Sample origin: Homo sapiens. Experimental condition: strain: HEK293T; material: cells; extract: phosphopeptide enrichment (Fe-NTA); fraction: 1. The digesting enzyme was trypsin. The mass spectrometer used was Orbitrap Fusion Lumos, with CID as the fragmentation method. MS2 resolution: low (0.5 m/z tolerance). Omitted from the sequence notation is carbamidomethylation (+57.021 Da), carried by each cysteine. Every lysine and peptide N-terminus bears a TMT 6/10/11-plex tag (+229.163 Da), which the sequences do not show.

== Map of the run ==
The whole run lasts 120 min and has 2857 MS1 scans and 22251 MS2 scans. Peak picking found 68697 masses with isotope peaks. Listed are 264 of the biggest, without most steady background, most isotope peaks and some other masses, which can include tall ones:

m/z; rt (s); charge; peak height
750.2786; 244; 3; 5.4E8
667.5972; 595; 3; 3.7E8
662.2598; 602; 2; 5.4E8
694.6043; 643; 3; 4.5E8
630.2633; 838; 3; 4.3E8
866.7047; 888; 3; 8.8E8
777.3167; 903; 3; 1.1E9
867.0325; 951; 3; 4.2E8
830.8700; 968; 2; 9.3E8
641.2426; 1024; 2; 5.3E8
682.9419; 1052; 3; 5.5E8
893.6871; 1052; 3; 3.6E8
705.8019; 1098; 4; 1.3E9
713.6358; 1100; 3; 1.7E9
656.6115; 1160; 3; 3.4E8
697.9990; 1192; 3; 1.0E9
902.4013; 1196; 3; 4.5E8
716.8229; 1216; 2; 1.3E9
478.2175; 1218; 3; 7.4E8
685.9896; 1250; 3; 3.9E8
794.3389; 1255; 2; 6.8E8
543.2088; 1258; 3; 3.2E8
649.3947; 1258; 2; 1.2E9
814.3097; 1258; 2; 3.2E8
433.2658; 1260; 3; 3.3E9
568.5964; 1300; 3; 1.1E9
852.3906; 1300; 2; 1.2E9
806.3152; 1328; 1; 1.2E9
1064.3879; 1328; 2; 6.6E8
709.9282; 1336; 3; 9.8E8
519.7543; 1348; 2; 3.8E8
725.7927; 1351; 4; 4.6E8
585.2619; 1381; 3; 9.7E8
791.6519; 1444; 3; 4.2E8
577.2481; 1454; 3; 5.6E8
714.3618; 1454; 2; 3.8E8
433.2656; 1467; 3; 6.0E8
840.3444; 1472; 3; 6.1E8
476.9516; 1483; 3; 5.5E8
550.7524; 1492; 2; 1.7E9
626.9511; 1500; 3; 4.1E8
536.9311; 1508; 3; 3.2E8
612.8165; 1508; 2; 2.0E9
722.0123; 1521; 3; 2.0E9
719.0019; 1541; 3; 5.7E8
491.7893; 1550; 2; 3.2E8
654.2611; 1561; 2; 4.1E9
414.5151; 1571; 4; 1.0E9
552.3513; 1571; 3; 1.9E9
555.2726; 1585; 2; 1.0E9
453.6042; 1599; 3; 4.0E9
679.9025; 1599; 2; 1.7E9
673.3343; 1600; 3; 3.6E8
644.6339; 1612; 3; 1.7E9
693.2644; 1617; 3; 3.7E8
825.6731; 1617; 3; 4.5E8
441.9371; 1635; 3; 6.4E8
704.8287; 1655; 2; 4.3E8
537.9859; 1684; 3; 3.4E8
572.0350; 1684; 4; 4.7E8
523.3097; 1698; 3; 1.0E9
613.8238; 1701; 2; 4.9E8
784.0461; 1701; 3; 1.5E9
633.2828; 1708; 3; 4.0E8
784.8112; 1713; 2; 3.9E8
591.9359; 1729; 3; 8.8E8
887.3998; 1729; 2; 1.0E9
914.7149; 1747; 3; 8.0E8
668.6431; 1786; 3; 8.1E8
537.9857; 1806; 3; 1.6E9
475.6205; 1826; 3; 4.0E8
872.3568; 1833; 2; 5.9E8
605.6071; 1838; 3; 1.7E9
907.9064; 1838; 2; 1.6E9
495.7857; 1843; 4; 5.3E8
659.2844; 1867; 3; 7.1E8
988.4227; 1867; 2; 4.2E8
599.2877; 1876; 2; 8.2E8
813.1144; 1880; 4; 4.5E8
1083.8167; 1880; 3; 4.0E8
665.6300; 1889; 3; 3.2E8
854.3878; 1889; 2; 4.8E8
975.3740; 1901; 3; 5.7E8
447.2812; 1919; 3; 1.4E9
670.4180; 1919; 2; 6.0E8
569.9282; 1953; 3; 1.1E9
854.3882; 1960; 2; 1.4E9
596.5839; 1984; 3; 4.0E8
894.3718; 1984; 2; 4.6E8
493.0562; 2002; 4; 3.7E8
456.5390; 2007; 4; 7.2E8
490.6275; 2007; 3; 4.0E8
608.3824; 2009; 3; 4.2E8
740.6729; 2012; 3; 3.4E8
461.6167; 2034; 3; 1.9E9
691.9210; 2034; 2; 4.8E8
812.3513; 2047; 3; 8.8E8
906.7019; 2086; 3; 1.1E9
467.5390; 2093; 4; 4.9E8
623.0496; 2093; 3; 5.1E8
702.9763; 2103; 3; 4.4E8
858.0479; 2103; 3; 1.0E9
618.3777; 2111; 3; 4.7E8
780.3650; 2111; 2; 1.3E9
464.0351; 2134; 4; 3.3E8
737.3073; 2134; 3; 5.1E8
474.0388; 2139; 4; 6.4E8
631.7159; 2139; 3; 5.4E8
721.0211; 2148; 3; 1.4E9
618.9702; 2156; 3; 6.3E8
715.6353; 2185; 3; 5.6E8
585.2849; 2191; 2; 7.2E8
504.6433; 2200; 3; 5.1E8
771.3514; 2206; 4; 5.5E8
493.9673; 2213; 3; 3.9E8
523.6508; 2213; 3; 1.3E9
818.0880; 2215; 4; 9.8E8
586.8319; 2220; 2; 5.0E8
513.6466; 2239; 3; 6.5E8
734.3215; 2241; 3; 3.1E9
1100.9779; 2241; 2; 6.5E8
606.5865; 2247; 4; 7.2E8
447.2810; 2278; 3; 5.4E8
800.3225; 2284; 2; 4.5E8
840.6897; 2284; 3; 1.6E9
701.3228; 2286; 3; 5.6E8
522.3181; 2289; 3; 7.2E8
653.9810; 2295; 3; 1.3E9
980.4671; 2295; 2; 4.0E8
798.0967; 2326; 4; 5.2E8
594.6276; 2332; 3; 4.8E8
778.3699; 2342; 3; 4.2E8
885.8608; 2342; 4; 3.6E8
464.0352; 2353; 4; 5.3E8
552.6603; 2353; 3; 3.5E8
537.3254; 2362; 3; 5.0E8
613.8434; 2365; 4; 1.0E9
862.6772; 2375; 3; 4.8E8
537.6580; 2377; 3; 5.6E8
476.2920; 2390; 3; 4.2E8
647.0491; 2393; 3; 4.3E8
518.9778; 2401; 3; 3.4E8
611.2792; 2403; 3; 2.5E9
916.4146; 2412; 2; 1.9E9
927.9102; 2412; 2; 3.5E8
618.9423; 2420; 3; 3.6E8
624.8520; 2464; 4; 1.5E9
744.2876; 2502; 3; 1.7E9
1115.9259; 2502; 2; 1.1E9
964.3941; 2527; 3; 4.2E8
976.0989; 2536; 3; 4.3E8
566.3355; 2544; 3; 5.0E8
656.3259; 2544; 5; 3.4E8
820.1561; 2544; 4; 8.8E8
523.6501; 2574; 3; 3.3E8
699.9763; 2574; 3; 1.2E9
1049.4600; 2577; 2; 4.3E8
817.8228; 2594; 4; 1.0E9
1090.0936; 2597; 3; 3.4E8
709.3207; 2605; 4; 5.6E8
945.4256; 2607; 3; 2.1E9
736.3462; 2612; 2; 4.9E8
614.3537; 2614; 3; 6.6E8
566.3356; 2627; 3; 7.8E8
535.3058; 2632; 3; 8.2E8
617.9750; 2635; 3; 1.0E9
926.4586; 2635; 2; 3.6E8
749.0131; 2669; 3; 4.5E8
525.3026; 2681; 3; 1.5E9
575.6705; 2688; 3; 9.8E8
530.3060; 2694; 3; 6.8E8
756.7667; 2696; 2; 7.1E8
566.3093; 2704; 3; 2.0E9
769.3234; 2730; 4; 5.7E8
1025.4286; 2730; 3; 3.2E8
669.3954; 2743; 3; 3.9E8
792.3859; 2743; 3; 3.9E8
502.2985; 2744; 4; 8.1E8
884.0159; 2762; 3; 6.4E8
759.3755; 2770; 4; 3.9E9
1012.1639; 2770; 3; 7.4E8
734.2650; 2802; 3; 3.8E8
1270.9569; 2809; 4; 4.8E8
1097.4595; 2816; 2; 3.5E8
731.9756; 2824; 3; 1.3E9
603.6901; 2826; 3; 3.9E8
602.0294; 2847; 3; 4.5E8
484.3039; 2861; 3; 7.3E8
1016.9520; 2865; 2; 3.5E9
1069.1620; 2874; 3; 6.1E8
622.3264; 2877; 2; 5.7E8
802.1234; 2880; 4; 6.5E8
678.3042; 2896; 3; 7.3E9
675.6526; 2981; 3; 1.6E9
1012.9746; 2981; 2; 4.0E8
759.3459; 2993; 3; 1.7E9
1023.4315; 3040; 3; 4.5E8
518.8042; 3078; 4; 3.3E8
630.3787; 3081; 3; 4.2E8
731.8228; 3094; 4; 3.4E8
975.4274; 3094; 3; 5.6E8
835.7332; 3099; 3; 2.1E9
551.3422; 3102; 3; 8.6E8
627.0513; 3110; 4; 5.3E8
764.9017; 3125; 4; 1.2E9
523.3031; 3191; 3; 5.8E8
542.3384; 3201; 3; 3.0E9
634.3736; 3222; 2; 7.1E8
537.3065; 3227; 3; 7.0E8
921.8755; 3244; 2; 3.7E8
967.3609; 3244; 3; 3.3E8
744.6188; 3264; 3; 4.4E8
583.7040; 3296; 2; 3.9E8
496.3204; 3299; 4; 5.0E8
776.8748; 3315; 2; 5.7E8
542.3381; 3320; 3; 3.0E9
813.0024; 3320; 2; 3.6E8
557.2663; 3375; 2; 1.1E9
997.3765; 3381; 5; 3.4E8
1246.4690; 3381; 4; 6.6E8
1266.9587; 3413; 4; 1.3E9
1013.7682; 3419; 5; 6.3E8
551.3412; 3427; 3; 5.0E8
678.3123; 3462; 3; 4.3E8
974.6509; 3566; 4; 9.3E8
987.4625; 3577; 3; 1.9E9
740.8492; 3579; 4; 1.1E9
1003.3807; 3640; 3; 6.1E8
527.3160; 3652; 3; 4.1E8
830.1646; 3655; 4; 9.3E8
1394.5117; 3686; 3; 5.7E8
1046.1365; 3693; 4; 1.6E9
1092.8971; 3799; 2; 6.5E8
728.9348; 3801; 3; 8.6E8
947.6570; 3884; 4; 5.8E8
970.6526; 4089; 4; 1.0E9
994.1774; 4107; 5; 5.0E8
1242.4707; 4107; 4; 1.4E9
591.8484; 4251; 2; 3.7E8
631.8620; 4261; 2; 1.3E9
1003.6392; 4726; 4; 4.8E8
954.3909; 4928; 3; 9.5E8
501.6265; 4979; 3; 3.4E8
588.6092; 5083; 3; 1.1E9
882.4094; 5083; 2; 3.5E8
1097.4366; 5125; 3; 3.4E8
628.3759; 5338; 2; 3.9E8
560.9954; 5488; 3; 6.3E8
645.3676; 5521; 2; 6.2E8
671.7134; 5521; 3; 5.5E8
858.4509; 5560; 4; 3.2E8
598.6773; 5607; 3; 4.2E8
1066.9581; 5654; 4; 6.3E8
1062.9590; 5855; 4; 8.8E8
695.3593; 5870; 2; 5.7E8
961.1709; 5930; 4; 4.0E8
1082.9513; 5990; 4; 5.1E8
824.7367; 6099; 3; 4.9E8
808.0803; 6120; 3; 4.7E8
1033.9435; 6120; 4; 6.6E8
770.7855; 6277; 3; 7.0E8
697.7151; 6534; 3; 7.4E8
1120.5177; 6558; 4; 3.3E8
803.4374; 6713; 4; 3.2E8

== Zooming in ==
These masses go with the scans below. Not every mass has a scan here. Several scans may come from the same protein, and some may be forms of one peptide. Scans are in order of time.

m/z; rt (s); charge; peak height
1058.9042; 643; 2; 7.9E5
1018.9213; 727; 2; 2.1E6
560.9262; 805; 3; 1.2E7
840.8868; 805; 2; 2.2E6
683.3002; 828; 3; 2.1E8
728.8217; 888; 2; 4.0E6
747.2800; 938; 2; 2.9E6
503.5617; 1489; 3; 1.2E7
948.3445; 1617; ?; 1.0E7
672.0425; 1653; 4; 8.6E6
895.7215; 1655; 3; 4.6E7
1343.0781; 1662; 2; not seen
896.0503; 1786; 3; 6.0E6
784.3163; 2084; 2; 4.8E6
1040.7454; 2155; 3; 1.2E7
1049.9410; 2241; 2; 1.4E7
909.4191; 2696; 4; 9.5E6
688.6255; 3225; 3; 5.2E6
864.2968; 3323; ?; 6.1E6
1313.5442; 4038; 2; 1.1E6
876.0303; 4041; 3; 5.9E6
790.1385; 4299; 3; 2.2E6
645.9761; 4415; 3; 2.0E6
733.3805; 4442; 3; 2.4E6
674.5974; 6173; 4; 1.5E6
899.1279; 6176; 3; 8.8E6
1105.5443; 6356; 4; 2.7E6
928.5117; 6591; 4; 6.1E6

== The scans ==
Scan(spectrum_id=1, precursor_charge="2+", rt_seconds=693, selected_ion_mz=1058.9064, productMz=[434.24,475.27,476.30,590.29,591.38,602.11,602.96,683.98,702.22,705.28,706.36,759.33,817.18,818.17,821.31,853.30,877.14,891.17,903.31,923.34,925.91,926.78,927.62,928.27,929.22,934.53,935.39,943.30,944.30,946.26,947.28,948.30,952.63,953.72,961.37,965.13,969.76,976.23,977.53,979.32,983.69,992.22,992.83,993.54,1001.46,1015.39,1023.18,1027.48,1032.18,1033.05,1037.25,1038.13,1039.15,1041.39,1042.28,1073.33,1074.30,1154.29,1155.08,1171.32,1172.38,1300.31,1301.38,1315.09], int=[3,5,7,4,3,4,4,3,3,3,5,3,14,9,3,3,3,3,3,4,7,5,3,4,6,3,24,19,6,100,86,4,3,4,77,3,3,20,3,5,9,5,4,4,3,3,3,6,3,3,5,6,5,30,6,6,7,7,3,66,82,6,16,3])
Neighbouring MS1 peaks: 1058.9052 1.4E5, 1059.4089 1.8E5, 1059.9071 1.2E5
Peptide: no peptide assigned

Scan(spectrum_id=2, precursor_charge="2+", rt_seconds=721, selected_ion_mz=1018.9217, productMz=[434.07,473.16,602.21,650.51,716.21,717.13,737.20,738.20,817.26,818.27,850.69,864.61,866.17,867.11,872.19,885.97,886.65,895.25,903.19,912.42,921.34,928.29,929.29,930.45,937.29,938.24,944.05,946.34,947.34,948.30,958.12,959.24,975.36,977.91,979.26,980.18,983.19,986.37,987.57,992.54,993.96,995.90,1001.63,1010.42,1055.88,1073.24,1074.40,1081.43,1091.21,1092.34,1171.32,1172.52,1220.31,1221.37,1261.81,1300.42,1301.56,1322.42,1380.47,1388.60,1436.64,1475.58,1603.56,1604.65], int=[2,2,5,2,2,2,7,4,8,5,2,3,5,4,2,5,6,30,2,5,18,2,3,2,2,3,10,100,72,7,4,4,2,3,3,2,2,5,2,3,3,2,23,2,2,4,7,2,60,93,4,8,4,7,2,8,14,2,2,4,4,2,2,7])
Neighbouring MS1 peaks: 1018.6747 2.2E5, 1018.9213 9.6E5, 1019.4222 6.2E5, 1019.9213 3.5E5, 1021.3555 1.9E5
Peptide: NEENTEPGAESSENADD (confidence 0.99)
Source protein: Matrin-3 (MATR3, P43243)
Ion assignments: 434.07 (y4), 473.16 (b2), 602.21 (b3), 716.21 (b4), 737.20 (y7), 738.20 (y7 isotope), 817.26 (b5), 818.27 (b5 isotope), 866.17 (y8), 867.11 (y8 isotope), 928.29 (b6-H2O), 929.29 (b6-NH3), 937.29 (y9), 946.34 (b6), 947.34 (b6 isotope), 1073.24 (y11-H2O), 1091.21 (y11), 1171.32 (b9), 1220.31 (y12), 1300.42 (b10), 1603.56 (b13)

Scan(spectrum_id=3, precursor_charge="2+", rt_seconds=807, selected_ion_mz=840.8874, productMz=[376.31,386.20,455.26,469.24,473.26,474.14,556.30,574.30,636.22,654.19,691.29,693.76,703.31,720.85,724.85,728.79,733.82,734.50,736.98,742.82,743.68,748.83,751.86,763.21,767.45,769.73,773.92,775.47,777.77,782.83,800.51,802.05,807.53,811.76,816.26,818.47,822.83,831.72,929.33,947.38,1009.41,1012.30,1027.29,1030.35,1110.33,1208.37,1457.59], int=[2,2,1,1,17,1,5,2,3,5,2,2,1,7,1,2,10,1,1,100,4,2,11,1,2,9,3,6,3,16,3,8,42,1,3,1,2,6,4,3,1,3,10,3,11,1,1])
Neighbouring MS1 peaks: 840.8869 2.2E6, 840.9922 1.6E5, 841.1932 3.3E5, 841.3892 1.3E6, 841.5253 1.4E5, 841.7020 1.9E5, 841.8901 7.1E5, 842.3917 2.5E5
Peptide: RT(+79.97)S(+79.97)EEDTPK (confidence 0.60); alternatively RTS(+79.97)EEDT(+79.97)PK (confidence 0.20); alternatively RT(+79.97)SEEDT(+79.97)PK (confidence 0.10)
Source protein: Inhibitor of growth protein 5 (ING5, Q8WYH8)
Ion assignments under the best match: 376.31 (y1), 469.24 (b2-H3PO4), 473.26 (y2), 474.14 (y2 isotope), 556.30 (y3-H2O), 574.30 (y3), 636.22 (b3-H3PO4), 800.51 (y5-H2O), 831.72 (precursor-H2O^2+), 929.33 (y6-H2O), 947.38 (y6), 1009.41 (b6-H3PO4), 1110.33 (b7-H3PO4), 1208.37 (b7)

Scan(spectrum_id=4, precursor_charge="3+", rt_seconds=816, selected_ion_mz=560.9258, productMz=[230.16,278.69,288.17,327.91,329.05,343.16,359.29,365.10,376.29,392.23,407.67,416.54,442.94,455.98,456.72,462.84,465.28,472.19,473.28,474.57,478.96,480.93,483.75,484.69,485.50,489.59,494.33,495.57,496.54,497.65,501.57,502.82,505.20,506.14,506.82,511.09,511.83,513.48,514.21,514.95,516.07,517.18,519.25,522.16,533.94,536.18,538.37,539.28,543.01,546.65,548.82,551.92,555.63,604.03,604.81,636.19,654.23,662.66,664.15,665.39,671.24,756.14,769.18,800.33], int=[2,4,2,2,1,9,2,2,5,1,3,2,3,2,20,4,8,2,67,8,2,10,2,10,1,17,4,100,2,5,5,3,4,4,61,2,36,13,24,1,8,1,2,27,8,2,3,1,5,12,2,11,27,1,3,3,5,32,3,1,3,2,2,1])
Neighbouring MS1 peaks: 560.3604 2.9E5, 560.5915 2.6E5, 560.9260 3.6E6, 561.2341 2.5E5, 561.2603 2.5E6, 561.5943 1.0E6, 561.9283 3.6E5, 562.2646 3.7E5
Peptide: RTS(+79.97)EEDT(+79.97)PK (confidence 0.75); alternatively RT(+79.97)SEEDT(+79.97)PK (confidence 0.20)
Source protein: Inhibitor of growth protein 5 (ING5, Q8WYH8)
Ion assignments under the best match: 343.16 (b4-H3PO4^2+), 407.67 (b5-H3PO4^2+), 456.72 (b5^2+), 473.28 (y2), 514.21 (y6^2+ or b6^2+), 555.63 (b7-H3PO4^2+), 769.18 (y4)

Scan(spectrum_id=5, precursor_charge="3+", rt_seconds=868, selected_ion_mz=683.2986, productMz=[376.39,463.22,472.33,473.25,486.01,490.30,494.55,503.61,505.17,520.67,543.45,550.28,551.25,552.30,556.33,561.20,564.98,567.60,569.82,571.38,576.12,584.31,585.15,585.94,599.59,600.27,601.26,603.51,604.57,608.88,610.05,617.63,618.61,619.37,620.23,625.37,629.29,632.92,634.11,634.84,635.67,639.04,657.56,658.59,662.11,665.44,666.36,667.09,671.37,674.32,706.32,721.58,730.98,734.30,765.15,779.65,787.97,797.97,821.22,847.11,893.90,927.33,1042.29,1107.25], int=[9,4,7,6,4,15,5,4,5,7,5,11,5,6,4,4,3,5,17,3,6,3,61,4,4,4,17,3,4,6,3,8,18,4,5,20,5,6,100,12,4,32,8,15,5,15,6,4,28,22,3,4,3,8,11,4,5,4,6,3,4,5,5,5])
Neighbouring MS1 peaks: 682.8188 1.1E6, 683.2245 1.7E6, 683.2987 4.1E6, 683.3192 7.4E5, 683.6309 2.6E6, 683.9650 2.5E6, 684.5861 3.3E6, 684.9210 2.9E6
Peptide: DTS(+79.97)ENADGQSDENK (confidence 0.65); alternatively DT(+79.97)SENADGQSDENK (confidence 0.30)
Source protein: Matrin-3 (MATR3, P43243)
Ion assignments under the best match: 376.39 (y1), 490.30 (y2), 550.28 (b8^2+), 561.20 (y8^2+), 585.15 (a3), 601.26 (y3-H2O), 608.88 (b10-H3PO4^2+), 657.56 (b10^2+), 730.98 (b12-H3PO4^2+), 734.30 (y4), 787.97 (b13-H3PO4^2+), 927.33 (b6), 1042.29 (b7)

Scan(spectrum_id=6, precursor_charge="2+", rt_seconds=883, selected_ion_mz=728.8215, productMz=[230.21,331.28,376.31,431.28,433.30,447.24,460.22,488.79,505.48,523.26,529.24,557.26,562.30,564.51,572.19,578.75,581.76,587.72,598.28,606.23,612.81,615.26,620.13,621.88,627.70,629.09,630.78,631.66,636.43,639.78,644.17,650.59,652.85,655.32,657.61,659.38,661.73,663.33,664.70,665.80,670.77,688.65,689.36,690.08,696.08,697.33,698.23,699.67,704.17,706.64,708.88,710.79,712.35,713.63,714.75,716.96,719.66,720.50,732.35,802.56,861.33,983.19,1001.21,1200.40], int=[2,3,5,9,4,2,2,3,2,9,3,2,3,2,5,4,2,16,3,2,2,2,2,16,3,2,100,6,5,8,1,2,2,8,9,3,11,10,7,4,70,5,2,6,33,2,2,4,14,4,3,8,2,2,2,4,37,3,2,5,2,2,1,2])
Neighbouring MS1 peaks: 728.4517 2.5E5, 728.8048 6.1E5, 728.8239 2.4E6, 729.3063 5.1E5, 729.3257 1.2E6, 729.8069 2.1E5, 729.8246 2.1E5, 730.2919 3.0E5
Peptide: TES(+79.97)S(+79.97)TEGK (confidence 0.95)
Source protein: Matrin-3 (MATR3, P43243)
Ion assignments: 331.28 (b1), 376.31 (y1), 433.30 (y2), 529.24 (b3-H3PO4), 562.30 (y3), 663.33 (y4), 696.08 (b4-H3PO4), 719.66 (precursor-H2O^2+), 732.35 (y5-H3PO4)

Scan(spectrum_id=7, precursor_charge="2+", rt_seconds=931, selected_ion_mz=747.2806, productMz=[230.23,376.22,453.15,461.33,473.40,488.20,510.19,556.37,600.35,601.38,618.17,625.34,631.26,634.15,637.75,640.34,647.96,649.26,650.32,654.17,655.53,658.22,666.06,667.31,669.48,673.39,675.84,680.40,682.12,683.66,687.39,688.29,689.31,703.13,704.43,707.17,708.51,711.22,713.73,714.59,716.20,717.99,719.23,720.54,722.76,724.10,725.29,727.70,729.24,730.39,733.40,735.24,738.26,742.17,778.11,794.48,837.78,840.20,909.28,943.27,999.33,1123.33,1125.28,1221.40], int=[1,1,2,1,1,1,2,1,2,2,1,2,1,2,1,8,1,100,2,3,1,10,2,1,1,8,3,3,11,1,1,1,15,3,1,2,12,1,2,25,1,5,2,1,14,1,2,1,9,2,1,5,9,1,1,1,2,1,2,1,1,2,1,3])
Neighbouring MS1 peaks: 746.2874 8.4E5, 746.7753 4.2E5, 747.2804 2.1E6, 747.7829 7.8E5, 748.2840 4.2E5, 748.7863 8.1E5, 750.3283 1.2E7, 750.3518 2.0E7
Peptide: S(+79.97)QES(+79.97)GYYDR (confidence 0.90)
Source protein: Matrin-3 (MATR3, P43243)
Ion assignments: 556.37 (b3-H3PO4), 654.17 (b3), 673.39 (y5), 738.26 (precursor-H2O^2+), 1221.40 (b8-H3PO4)

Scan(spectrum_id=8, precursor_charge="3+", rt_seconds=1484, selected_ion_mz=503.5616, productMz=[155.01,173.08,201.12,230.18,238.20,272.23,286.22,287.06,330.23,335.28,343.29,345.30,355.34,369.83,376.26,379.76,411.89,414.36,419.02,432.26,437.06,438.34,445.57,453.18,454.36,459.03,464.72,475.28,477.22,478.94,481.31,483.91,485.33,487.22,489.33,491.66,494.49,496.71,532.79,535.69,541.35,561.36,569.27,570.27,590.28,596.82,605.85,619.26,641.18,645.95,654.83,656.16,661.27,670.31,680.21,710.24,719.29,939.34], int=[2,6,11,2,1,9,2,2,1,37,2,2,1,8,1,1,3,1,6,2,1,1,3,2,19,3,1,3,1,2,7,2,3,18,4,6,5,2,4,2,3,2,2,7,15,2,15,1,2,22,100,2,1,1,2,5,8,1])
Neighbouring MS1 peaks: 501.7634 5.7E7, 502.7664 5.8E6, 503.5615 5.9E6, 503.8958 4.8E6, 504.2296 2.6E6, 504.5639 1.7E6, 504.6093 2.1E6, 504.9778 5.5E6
Peptide: not identified

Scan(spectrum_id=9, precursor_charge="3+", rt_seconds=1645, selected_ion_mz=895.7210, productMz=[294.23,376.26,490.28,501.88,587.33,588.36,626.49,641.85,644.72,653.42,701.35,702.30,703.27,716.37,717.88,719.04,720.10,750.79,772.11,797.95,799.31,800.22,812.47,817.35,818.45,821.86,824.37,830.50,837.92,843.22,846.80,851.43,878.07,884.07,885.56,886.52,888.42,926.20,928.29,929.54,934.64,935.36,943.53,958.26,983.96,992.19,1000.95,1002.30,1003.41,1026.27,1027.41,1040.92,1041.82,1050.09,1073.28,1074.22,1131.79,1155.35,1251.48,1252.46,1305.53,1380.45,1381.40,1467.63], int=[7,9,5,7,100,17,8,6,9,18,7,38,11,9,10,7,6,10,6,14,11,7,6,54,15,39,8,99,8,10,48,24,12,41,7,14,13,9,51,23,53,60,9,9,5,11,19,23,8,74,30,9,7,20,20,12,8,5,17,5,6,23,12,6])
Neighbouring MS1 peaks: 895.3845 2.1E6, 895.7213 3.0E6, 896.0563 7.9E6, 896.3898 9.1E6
Peptide: NEENT(+79.97)EPGAESSENADDPNK (confidence 0.99)
Source protein: Matrin-3 (MATR3, P43243)
Ion assignments: 294.23 (y3^2+), 376.26 (y1), 490.28 (y2), 501.88 (y7^2+), 587.33 (y3), 588.36 (y3 isotope), 641.85 (b10-H3PO4^2+), 644.72 (y10-NH3^2+ or y10-H2O^2+), 653.42 (y10^2+), 702.30 (y4), 703.27 (y4 isotope), 716.37 (b4), 717.88 (y11^2+), 799.31 (b5-H3PO4 or y5-H2O), 817.35 (y5), 818.45 (y5 isotope), 830.50 (y14^2+), 888.42 (y6), 928.29 (b6-H3PO4), 935.36 (b15^2+), 943.53 (b16-H3PO4^2+), 992.19 (b16^2+), 1000.95 (b17-H3PO4^2+), 1002.30 (y7), 1003.41 (y7 isotope), 1026.27 (b6), 1027.41 (b6 isotope), 1040.92 (b17-H2O^2+), 1050.09 (b17^2+), 1155.35 (b19^2+), 1251.48 (b9), 1252.46 (b9 isotope), 1305.53 (y10), 1380.45 (b10), 1381.40 (b10 isotope), 1467.63 (b11)

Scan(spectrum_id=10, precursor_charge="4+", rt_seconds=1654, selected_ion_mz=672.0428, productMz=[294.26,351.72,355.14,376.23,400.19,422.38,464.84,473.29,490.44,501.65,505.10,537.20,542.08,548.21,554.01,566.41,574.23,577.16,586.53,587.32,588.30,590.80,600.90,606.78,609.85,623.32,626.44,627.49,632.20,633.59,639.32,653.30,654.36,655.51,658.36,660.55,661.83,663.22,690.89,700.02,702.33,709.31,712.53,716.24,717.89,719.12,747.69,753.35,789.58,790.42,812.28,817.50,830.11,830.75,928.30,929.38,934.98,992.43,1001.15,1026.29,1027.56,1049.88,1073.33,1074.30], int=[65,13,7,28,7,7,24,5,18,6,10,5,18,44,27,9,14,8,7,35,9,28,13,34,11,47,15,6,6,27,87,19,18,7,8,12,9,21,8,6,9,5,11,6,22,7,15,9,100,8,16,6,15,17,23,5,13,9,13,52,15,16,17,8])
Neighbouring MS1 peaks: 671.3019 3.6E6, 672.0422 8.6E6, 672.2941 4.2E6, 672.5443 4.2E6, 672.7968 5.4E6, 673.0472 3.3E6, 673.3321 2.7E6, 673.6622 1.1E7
Same neutral mass as scan 9, in a different charge state and at about the same time. Recurring here: that scan's y3, y3^2+, y4, y5, y7^2+, y10^2+, y11^2+ and y14^2+.
Peptide: NEENT(+79.97)EPGAESSENADDPNK (confidence 0.99)
Source protein: Matrin-3 (MATR3, P43243)
Ion assignments: 294.26 (y3^2+), 351.72 (y4^2+), 376.23 (y1), 490.44 (y2), 501.65 (y7^2+), 566.41 (y8^2+), 574.23 (a3), 587.32 (y3), 588.30 (y3 isotope), 609.85 (y9^2+), 653.30 (y10^2+), 690.89 (b10^2+), 702.33 (y4), 716.24 (b4), 717.89 (y11^2+), 753.35 (y12^2+), 817.50 (y5), 830.75 (y14^2+), 928.30 (b6-H3PO4), 929.38 (b6-H3PO4 isotope), 934.98 (b15^2+), 992.43 (b16^2+), 1001.15 (b17-H3PO4^2+), 1026.29 (b6), 1049.88 (b17^2+ or b18-H3PO4^2+)

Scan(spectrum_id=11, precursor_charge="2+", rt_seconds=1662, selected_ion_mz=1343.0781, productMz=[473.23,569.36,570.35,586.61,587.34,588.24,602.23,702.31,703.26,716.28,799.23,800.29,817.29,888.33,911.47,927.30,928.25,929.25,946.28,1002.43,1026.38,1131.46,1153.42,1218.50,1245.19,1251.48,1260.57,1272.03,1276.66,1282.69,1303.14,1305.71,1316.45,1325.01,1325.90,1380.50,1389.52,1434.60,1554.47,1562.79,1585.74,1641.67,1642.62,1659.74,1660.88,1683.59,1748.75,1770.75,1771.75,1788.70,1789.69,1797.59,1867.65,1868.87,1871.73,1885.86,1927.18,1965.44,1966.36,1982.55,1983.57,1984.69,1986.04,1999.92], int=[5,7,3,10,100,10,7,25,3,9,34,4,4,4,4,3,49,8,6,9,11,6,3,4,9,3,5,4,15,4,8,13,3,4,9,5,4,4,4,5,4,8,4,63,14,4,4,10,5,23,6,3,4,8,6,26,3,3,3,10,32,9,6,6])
The same neutral mass as scan 10, at another charge and at about the same time. Shared peaks include scan 10's b4, b6, y3, y4 and y5.
Peptide: NEENT(+79.97)EPGAESSENADDPNK (confidence 0.99)
Source protein: Matrin-3 (MATR3, P43243)
Ion assignments: 569.36 (y3-H2O), 587.34 (y3), 588.24 (y3 isotope), 602.23 (b3), 702.31 (y4), 703.26 (y4 isotope), 716.28 (b4), 799.23 (b5-H3PO4), 817.29 (y5), 888.33 (y6), 928.25 (b6-H3PO4), 929.25 (b6-H3PO4 isotope), 1002.43 (y7), 1026.38 (b6), 1131.46 (y8), 1153.42 (b9-H3PO4), 1218.50 (y9), 1251.48 (b9), 1282.69 (b10-H3PO4), 1305.71 (y10), 1380.50 (b10), 1434.60 (y11), 1554.47 (b12), 1562.79 (y13), 1585.74 (b13-H3PO4), 1641.67 (y14-H2O), 1659.74 (y14), 1660.88 (y14 isotope), 1683.59 (b13), 1770.75 (b15-H3PO4), 1788.70 (y15), 1789.69 (y15 isotope), 1797.59 (b14), 1868.87 (b15), 1871.73 (y16-H3PO4), 1885.86 (b16-H3PO4), 1983.57 (b16), 1984.69 (b16 isotope)

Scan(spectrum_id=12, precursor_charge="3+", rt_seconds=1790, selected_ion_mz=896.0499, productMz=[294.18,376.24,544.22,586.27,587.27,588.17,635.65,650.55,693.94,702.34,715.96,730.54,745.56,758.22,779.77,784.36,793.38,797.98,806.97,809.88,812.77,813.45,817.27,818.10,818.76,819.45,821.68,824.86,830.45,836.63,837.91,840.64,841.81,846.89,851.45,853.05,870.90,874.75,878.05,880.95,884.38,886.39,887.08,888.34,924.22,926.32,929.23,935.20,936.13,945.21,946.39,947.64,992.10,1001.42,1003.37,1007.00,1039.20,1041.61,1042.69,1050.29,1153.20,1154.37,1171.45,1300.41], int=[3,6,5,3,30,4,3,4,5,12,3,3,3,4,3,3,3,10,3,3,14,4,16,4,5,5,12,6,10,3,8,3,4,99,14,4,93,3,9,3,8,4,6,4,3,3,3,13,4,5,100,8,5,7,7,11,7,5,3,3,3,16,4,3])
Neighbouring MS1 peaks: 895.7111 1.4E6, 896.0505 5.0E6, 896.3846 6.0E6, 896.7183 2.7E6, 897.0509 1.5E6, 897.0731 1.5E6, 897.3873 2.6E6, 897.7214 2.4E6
Against scan 10, this peptide measures about 0.99 Da heavier. The peaks in common include scan 10's y1, y3, y3^2+ and y4.
Peptide: NEENTEPGAESS(+79.97)EN(+0.98)ADDPNK (confidence 0.85)
Source protein: Matrin-3 (MATR3, P43243)
Ion assignments: 294.18 (y3^2+), 376.24 (y1), 587.27 (y3), 588.17 (y3 isotope), 702.34 (y4), 758.22 (y11^2+), 793.38 (b13-H3PO4^2+), 817.27 (b5 or y5), 870.90 (y14^2+), 888.34 (y6), 935.20 (y15^2+ or b15^2+), 946.39 (b6), 1001.42 (b17-H3PO4^2+), 1003.37 (y7), 1154.37 (b9-NH3), 1171.45 (b9), 1300.41 (b10)

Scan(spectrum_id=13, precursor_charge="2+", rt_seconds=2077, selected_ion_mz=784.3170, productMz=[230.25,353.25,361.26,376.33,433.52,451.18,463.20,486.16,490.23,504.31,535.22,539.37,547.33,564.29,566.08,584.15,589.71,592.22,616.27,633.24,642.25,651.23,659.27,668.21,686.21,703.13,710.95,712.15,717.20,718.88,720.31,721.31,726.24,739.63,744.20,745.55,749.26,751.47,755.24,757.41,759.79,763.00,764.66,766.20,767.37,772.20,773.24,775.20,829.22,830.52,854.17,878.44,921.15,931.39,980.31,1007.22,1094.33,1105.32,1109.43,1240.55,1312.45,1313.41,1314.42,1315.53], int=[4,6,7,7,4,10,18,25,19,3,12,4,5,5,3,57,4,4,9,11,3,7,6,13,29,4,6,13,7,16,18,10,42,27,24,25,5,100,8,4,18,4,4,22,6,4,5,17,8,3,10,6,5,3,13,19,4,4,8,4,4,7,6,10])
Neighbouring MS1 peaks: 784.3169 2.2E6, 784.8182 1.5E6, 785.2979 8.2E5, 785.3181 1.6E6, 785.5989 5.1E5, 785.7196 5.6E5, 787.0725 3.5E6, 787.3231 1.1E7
Peptide: MEGS(+79.97)DFESSGGR (confidence 0.99)
Source protein: Inhibitor of growth protein 5 (ING5, Q8WYH8)
Ion assignments: 361.26 (b1), 376.33 (y4), 463.20 (y5), 490.23 (b2), 547.33 (b3), 592.22 (y6), 616.27 (b4-H3PO4), 686.21 (a4), 775.20 (precursor-H2O^2+), 829.22 (b5), 854.17 (y8), 878.44 (b6-H3PO4), 980.31 (y10-H3PO4), 1007.22 (b7-H3PO4), 1094.33 (b8-H3PO4), 1105.32 (b7), 1109.43 (y11-H3PO4)

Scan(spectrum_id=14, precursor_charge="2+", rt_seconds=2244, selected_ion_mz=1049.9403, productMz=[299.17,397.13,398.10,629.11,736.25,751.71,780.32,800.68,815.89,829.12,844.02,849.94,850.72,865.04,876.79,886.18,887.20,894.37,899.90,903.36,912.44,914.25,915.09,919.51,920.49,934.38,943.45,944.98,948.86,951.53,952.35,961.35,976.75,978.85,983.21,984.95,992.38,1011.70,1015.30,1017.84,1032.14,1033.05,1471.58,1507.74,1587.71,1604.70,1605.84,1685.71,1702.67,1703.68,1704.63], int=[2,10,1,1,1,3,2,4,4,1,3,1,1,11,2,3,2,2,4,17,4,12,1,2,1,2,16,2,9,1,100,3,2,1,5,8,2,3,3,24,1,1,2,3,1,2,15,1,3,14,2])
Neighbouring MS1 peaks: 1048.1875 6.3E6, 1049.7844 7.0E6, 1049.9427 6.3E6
Peptide: S(+79.97)PPKS(+79.97)PEEEGAVSS(+79.97) (confidence 0.50); alternatively S(+79.97)PPKS(+79.97)PEEEGAVS(+79.97)S (confidence 0.45)
Source protein: Serine/arginine-rich splicing factor 2 (SRSF2, Q01130)
Ion assignments under the best match: 397.13 (b1), 398.10 (b1 isotope), 751.71 (b9-H3PO4^2+), 800.68 (b9^2+), 850.72 (b4-H3PO4), 865.04 (b12-H3PO4^2+), 914.25 (b12^2+), 948.86 (b4 or b13-H2O^2+), 1017.84 (b5-H3PO4), 1507.74 (y12-H3PO4), 1604.70 (y13-H3PO4), 1605.84 (y12), 1702.67 (y13)

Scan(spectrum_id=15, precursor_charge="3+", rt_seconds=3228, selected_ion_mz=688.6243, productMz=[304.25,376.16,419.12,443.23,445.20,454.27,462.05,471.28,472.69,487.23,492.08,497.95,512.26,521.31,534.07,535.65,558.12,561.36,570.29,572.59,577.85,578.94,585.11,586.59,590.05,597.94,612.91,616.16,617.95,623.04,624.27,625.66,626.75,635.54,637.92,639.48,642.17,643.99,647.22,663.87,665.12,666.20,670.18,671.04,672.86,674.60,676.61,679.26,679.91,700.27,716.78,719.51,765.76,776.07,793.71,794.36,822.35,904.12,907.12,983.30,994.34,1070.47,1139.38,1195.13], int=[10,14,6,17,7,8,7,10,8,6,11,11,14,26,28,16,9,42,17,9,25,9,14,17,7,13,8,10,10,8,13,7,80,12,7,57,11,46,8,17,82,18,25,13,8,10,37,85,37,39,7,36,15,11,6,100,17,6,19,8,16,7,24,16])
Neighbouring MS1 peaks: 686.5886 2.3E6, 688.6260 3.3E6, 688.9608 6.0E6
Peptide: QLSES(+79.97)ESSLEMDDER (confidence 0.70); alternatively QLS(+79.97)ESESSLEMDDER (confidence 0.25)
Source protein: Coiled-coil domain-containing protein 6 (CCDC6, Q16204)
Ion assignments under the best match: 419.12 (y3), 443.23 (a2), 445.20 (y7-H2O^2+), 454.27 (y7^2+), 471.28 (b2), 487.23 (b7-H3PO4^2+), 497.95 (y8^2+), 534.07 (y4), 535.65 (b7^2+), 558.12 (b3), 570.29 (b8-H2O^2+), 626.75 (b9-H2O^2+), 635.54 (b9^2+), 647.22 (y5-H2O), 665.12 (y5), 666.20 (y5 isotope), 700.27 (b10^2+), 716.78 (b11-H3PO4^2+), 765.76 (b11^2+), 794.36 (y6), 983.30 (b6), 994.34 (y8), 1070.47 (b7), 1139.38 (b8-H2O)

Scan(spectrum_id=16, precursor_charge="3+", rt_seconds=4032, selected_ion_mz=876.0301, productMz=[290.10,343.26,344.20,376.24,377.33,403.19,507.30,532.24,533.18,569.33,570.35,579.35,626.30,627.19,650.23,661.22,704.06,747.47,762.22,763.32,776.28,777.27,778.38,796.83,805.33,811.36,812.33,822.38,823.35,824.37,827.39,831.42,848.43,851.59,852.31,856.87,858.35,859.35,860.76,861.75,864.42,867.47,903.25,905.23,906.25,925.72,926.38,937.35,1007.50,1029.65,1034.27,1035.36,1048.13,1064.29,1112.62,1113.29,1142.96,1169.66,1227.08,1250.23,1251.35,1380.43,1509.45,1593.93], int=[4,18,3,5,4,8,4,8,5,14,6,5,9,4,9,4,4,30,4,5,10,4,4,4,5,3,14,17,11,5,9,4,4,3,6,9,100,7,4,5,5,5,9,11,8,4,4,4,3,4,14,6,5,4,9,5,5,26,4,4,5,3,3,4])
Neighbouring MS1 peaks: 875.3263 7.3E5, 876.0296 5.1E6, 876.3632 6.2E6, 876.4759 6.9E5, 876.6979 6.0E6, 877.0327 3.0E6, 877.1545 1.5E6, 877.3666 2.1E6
Peptide: LPEGPVDS(+79.97)EDDEEEDEEIDR (confidence 0.99)
Source protein: Rap guanine nucleotide exchange factor 6 (RAPGEF6, Q8TEU7)
Ion assignments: 290.10 (y2), 343.26 (b1), 403.19 (y3), 532.24 (y4), 569.33 (b3), 570.35 (b3 isotope), 626.30 (b4), 627.19 (b4 isotope), 661.22 (y5), 776.28 (y6), 777.27 (y6 isotope), 812.33 (b13-H3PO4^2+), 822.38 (b6), 823.35 (b6 isotope), 852.31 (b13-H2O^2+), 903.25 (y14^2+ or y15-H3PO4^2+), 905.23 (y7), 906.25 (y7 isotope), 925.72 (b14^2+), 937.35 (b7), 1034.27 (y8), 1035.36 (y8 isotope), 1112.62 (b17^2+)

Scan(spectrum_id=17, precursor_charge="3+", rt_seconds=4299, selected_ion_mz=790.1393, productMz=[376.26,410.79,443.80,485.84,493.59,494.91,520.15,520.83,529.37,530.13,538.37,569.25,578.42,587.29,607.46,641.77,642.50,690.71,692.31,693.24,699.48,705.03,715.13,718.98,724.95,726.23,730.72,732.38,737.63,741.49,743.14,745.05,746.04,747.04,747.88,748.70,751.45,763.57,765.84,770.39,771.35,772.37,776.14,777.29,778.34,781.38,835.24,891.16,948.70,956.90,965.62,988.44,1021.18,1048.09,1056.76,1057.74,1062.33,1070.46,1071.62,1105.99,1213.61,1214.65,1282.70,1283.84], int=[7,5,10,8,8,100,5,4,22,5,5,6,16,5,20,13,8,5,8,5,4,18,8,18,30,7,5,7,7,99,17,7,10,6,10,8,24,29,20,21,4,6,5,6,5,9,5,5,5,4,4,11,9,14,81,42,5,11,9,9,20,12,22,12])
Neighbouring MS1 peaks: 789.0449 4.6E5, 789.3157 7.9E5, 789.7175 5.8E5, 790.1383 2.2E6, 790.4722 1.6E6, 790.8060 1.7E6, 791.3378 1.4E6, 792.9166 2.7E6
Peptide: GKIEVLDS(+79.97)PASKK (confidence 0.99)
Source protein: NOP protein chaperone 1 (NOPCHAP1, Q8N5I9)
Ion assignments: 376.26 (y1), 410.79 (y3^2+), 443.80 (b4^2+), 494.91 (y5^2+ or y9^3+), 529.37 (y6-H3PO4^2+), 578.42 (y6^2+), 607.46 (b7^2+), 641.77 (b8-H3PO4^2+), 692.31 (y8^2+), 726.23 (b10-H3PO4^2+), 741.49 (y9^2+), 765.84 (b10-H2O^2+), 1213.61 (b7), 1214.65 (b7 isotope), 1282.70 (b8-H3PO4), 1283.84 (b8-H3PO4 isotope)

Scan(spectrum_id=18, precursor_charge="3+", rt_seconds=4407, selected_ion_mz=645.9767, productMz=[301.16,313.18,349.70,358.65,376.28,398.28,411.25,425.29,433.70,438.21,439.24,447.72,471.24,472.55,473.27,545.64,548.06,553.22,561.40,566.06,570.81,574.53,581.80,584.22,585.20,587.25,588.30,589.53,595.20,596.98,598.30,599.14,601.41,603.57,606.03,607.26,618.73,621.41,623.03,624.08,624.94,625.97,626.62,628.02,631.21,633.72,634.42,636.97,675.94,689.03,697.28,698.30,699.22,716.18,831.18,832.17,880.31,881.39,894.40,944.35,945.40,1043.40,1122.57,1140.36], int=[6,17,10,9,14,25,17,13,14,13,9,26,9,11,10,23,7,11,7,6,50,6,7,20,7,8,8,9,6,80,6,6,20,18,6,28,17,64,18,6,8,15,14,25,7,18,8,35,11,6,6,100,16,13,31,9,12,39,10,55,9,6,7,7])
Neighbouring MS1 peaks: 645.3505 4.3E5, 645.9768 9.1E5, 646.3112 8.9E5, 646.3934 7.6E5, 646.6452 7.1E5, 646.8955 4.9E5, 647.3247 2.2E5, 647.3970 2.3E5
Peptide: GPSLNPVLDYDHGS(+79.97)R (confidence 0.99)
Source protein: Matrin-3 (MATR3, P43243)
Ion assignments: 301.16 (y3-H3PO4), 438.21 (y4-H3PO4), 447.72 (b7^2+), 471.24 (b3), 553.22 (y5-H3PO4), 570.81 (y10-H3PO4^2+ or y9^2+), 584.22 (b4), 585.20 (b4 isotope), 628.02 (y11-H3PO4^2+), 698.30 (b5), 699.22 (b5 isotope), 716.18 (y6-H3PO4), 881.39 (b14^2+), 894.40 (b7), 1043.40 (y9-H3PO4), 1122.57 (b9)

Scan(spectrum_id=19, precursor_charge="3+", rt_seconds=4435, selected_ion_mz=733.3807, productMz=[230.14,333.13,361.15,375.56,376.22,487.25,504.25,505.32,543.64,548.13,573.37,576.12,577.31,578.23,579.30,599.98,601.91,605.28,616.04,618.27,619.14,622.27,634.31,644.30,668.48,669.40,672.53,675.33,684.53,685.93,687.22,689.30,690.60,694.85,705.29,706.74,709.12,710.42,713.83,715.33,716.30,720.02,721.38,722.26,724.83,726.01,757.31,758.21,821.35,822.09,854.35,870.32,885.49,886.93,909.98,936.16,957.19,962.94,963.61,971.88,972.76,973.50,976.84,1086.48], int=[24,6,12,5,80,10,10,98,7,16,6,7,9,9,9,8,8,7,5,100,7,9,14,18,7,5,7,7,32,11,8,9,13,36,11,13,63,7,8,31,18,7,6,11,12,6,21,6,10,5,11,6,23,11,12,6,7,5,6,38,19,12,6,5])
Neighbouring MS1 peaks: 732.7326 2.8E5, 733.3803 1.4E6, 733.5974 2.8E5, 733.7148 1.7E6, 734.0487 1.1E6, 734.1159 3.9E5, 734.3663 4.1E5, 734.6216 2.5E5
Peptide: TNQAILSQLYQS(+79.97)PNRR (confidence 0.90)
Source protein: ELAV-like protein 2 (ELAVL2, Q12926)
Ion assignments: 548.13 (y8-H2O^2+), 573.37 (b3), 599.98 (b9^2+), 644.30 (b4), 709.12 (y5), 721.38 (y11^2+), 757.31 (b5), 758.21 (b5 isotope), 870.32 (b6), 885.49 (b14-H3PO4^2+ or y15-H3PO4^2+), 963.61 (b15-H3PO4^2+)

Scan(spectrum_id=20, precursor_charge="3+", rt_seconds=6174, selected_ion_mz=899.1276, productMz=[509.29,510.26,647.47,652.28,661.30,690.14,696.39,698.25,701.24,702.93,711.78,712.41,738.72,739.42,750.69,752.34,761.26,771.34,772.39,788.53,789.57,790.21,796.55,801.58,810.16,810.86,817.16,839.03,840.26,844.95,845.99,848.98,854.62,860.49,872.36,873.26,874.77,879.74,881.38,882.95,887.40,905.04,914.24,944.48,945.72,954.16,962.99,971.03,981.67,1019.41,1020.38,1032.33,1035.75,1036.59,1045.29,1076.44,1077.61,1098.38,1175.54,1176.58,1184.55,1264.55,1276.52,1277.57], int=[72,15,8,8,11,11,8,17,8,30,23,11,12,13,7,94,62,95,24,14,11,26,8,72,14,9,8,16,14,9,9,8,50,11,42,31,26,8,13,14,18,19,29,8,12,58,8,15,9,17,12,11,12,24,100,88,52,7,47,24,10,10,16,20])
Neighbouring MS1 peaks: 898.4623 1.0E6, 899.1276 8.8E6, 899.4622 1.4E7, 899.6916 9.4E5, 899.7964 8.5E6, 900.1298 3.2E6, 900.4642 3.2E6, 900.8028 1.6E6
Peptide: PIS(+79.97)PGLSYASHTVGFTPPTSLTR (confidence 0.95)
Source protein: Coiled-coil domain-containing protein 6 (CCDC6, Q16204)
Ion assignments: 509.29 (b3-H3PO4), 510.26 (b3-H3PO4 isotope), 661.30 (b11-H3PO4^2+), 701.24 (b11-H2O^2+), 711.78 (b12-H3PO4^2+), 750.69 (y14^2+), 771.34 (y7), 772.39 (y7 isotope), 839.03 (b14^2+), 872.36 (y8), 962.99 (b16^2+), 1019.41 (y9), 1020.38 (y9 isotope), 1045.29 (y20^2+), 1076.44 (y10), 1077.61 (y10 isotope), 1175.54 (y11), 1176.58 (y11 isotope), 1184.55 (b10-H3PO4), 1264.55 (b10-H2O), 1276.52 (y12)

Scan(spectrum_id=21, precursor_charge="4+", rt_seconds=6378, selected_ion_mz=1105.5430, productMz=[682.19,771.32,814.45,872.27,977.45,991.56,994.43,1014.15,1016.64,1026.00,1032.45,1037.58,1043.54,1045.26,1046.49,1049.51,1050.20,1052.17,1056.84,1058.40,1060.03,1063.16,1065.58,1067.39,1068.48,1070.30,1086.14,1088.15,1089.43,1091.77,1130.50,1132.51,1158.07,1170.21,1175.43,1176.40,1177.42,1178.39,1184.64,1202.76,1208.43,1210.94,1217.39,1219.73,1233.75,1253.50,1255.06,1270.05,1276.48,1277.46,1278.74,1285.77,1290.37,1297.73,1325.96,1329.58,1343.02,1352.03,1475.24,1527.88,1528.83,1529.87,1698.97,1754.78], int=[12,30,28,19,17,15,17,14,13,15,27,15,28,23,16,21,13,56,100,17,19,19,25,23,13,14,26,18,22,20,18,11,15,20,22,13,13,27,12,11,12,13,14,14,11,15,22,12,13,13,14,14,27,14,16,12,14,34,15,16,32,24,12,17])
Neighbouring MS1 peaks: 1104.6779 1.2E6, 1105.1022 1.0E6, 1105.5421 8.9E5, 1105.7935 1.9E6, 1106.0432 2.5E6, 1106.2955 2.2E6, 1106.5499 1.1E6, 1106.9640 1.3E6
Peptide: unassigned

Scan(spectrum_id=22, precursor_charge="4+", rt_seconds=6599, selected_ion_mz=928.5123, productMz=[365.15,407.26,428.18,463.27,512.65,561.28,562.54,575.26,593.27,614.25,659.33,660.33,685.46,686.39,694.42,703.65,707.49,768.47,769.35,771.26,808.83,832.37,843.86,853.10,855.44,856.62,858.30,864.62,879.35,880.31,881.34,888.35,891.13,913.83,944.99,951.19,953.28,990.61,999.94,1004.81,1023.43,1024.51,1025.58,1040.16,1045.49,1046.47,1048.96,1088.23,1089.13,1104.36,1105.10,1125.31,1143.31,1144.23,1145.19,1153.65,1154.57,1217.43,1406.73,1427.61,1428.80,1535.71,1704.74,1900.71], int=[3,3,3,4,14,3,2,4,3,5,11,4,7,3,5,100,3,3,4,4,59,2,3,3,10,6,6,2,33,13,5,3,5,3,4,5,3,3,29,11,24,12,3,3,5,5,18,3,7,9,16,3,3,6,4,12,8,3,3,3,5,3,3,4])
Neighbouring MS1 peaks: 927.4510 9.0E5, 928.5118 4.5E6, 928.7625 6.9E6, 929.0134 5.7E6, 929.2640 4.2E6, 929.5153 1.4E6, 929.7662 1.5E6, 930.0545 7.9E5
Peptide: PADTPPAPS(+79.97)PPPTPAPVPVPLPPSTPAPVPVSK (confidence 0.60); alternatively PADT(+79.97)PPAPSPPPTPAPVPVPLPPSTPAPVPVSK (confidence 0.25); alternatively PADTPPAPSPPPT(+79.97)PAPVPVPLPPSTPAPVPVSK (confidence 0.05)
Source protein: Epidermal growth factor receptor kinase substrate 8 (EPS8, Q12929)
Ion assignments under the best match: 428.18 (y6^2+), 463.27 (y2), 512.65 (y8^2+), 614.25 (b4), 659.33 (y4), 660.33 (y4 isotope), 703.65 (y12^2+), 808.83 (y14^2+), 855.44 (y6), 856.62 (y6 isotope), 879.35 (b7), 880.31 (b7 isotope), 999.94 (b19-H3PO4^2+), 1004.81 (y18^2+), 1023.43 (y8), 1024.51 (y8 isotope), 1040.16 (y19^2+), 1045.49 (b9-H3PO4), 1048.96 (b19^2+), 1105.10 (b21-H3PO4^2+), 1143.31 (b9), 1153.65 (b21^2+), 1535.71 (b13)

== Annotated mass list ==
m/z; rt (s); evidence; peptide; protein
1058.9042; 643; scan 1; unlabelled; -
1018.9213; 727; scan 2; NEENTEPGAESSENADD; MATR3
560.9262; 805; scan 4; RTS(+79.97)EEDT(+79.97)PK (site uncertain); ING5
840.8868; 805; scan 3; RT(+79.97)S(+79.97)EEDTPK (site uncertain); ING5
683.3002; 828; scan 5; DTS(+79.97)ENADGQSDENK (site uncertain); MATR3
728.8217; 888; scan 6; TES(+79.97)S(+79.97)TEGK; MATR3
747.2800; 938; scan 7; S(+79.97)QES(+79.97)GYYDR; MATR3
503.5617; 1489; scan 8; unlabelled; -
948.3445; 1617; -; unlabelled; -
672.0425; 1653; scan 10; NEENT(+79.97)EPGAESSENADDPNK; MATR3
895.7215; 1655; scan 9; NEENT(+79.97)EPGAESSENADDPNK; MATR3
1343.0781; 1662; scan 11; NEENT(+79.97)EPGAESSENADDPNK; MATR3
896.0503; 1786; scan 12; NEENTEPGAESS(+79.97)EN(+0.98)ADDPNK; MATR3
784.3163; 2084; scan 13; MEGS(+79.97)DFESSGGR; ING5
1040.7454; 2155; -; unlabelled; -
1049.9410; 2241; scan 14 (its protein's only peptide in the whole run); S(+79.97)PPKS(+79.97)PEEEGAVSS(+79.97) (site uncertain); SRSF2 (rests on one peptide)
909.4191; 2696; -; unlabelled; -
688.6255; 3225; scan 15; QLSES(+79.97)ESSLEMDDER (site uncertain); CCDC6
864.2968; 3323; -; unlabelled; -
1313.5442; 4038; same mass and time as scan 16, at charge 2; LPEGPVDS(+79.97)EDDEEEDEEIDR; RAPGEF6
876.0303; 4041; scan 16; LPEGPVDS(+79.97)EDDEEEDEEIDR; RAPGEF6
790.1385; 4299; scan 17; GKIEVLDS(+79.97)PASKK; NOPCHAP1
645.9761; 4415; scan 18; GPSLNPVLDYDHGS(+79.97)R; MATR3
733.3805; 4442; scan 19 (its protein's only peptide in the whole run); TNQAILSQLYQS(+79.97)PNRR; ELAVL2 (rests on one peptide)
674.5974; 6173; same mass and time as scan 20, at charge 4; PIS(+79.97)PGLSYASHTVGFTPPTSLTR; CCDC6
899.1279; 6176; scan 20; PIS(+79.97)PGLSYASHTVGFTPPTSLTR; CCDC6
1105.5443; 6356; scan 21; unlabelled; -
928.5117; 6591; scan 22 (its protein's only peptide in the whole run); PADTPPAPS(+79.97)PPPTPAPVPVPLPPSTPAPVPVSK (site uncertain); EPS8 (rests on one peptide)

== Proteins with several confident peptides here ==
- Scans 2, 5, 6, 7, 9, 10, 11, 12 and 18: 6 peptides of Matrin-3 (MATR3, P43243). These scans cover residues 193-216, 618-625 and 737-770 of its 847 residues.
- Scans 3, 4 and 13: 2 peptides of Inhibitor of growth protein 5 (ING5, Q8WYH8). These scans cover residues 115-126 and 146-154 of its 240 residues.
- Scans 15 and 20: 2 peptides of Coiled-coil domain-containing protein 6 (CCDC6, Q16204). These scans cover residues 321-335 and 365-387 of its 474 residues.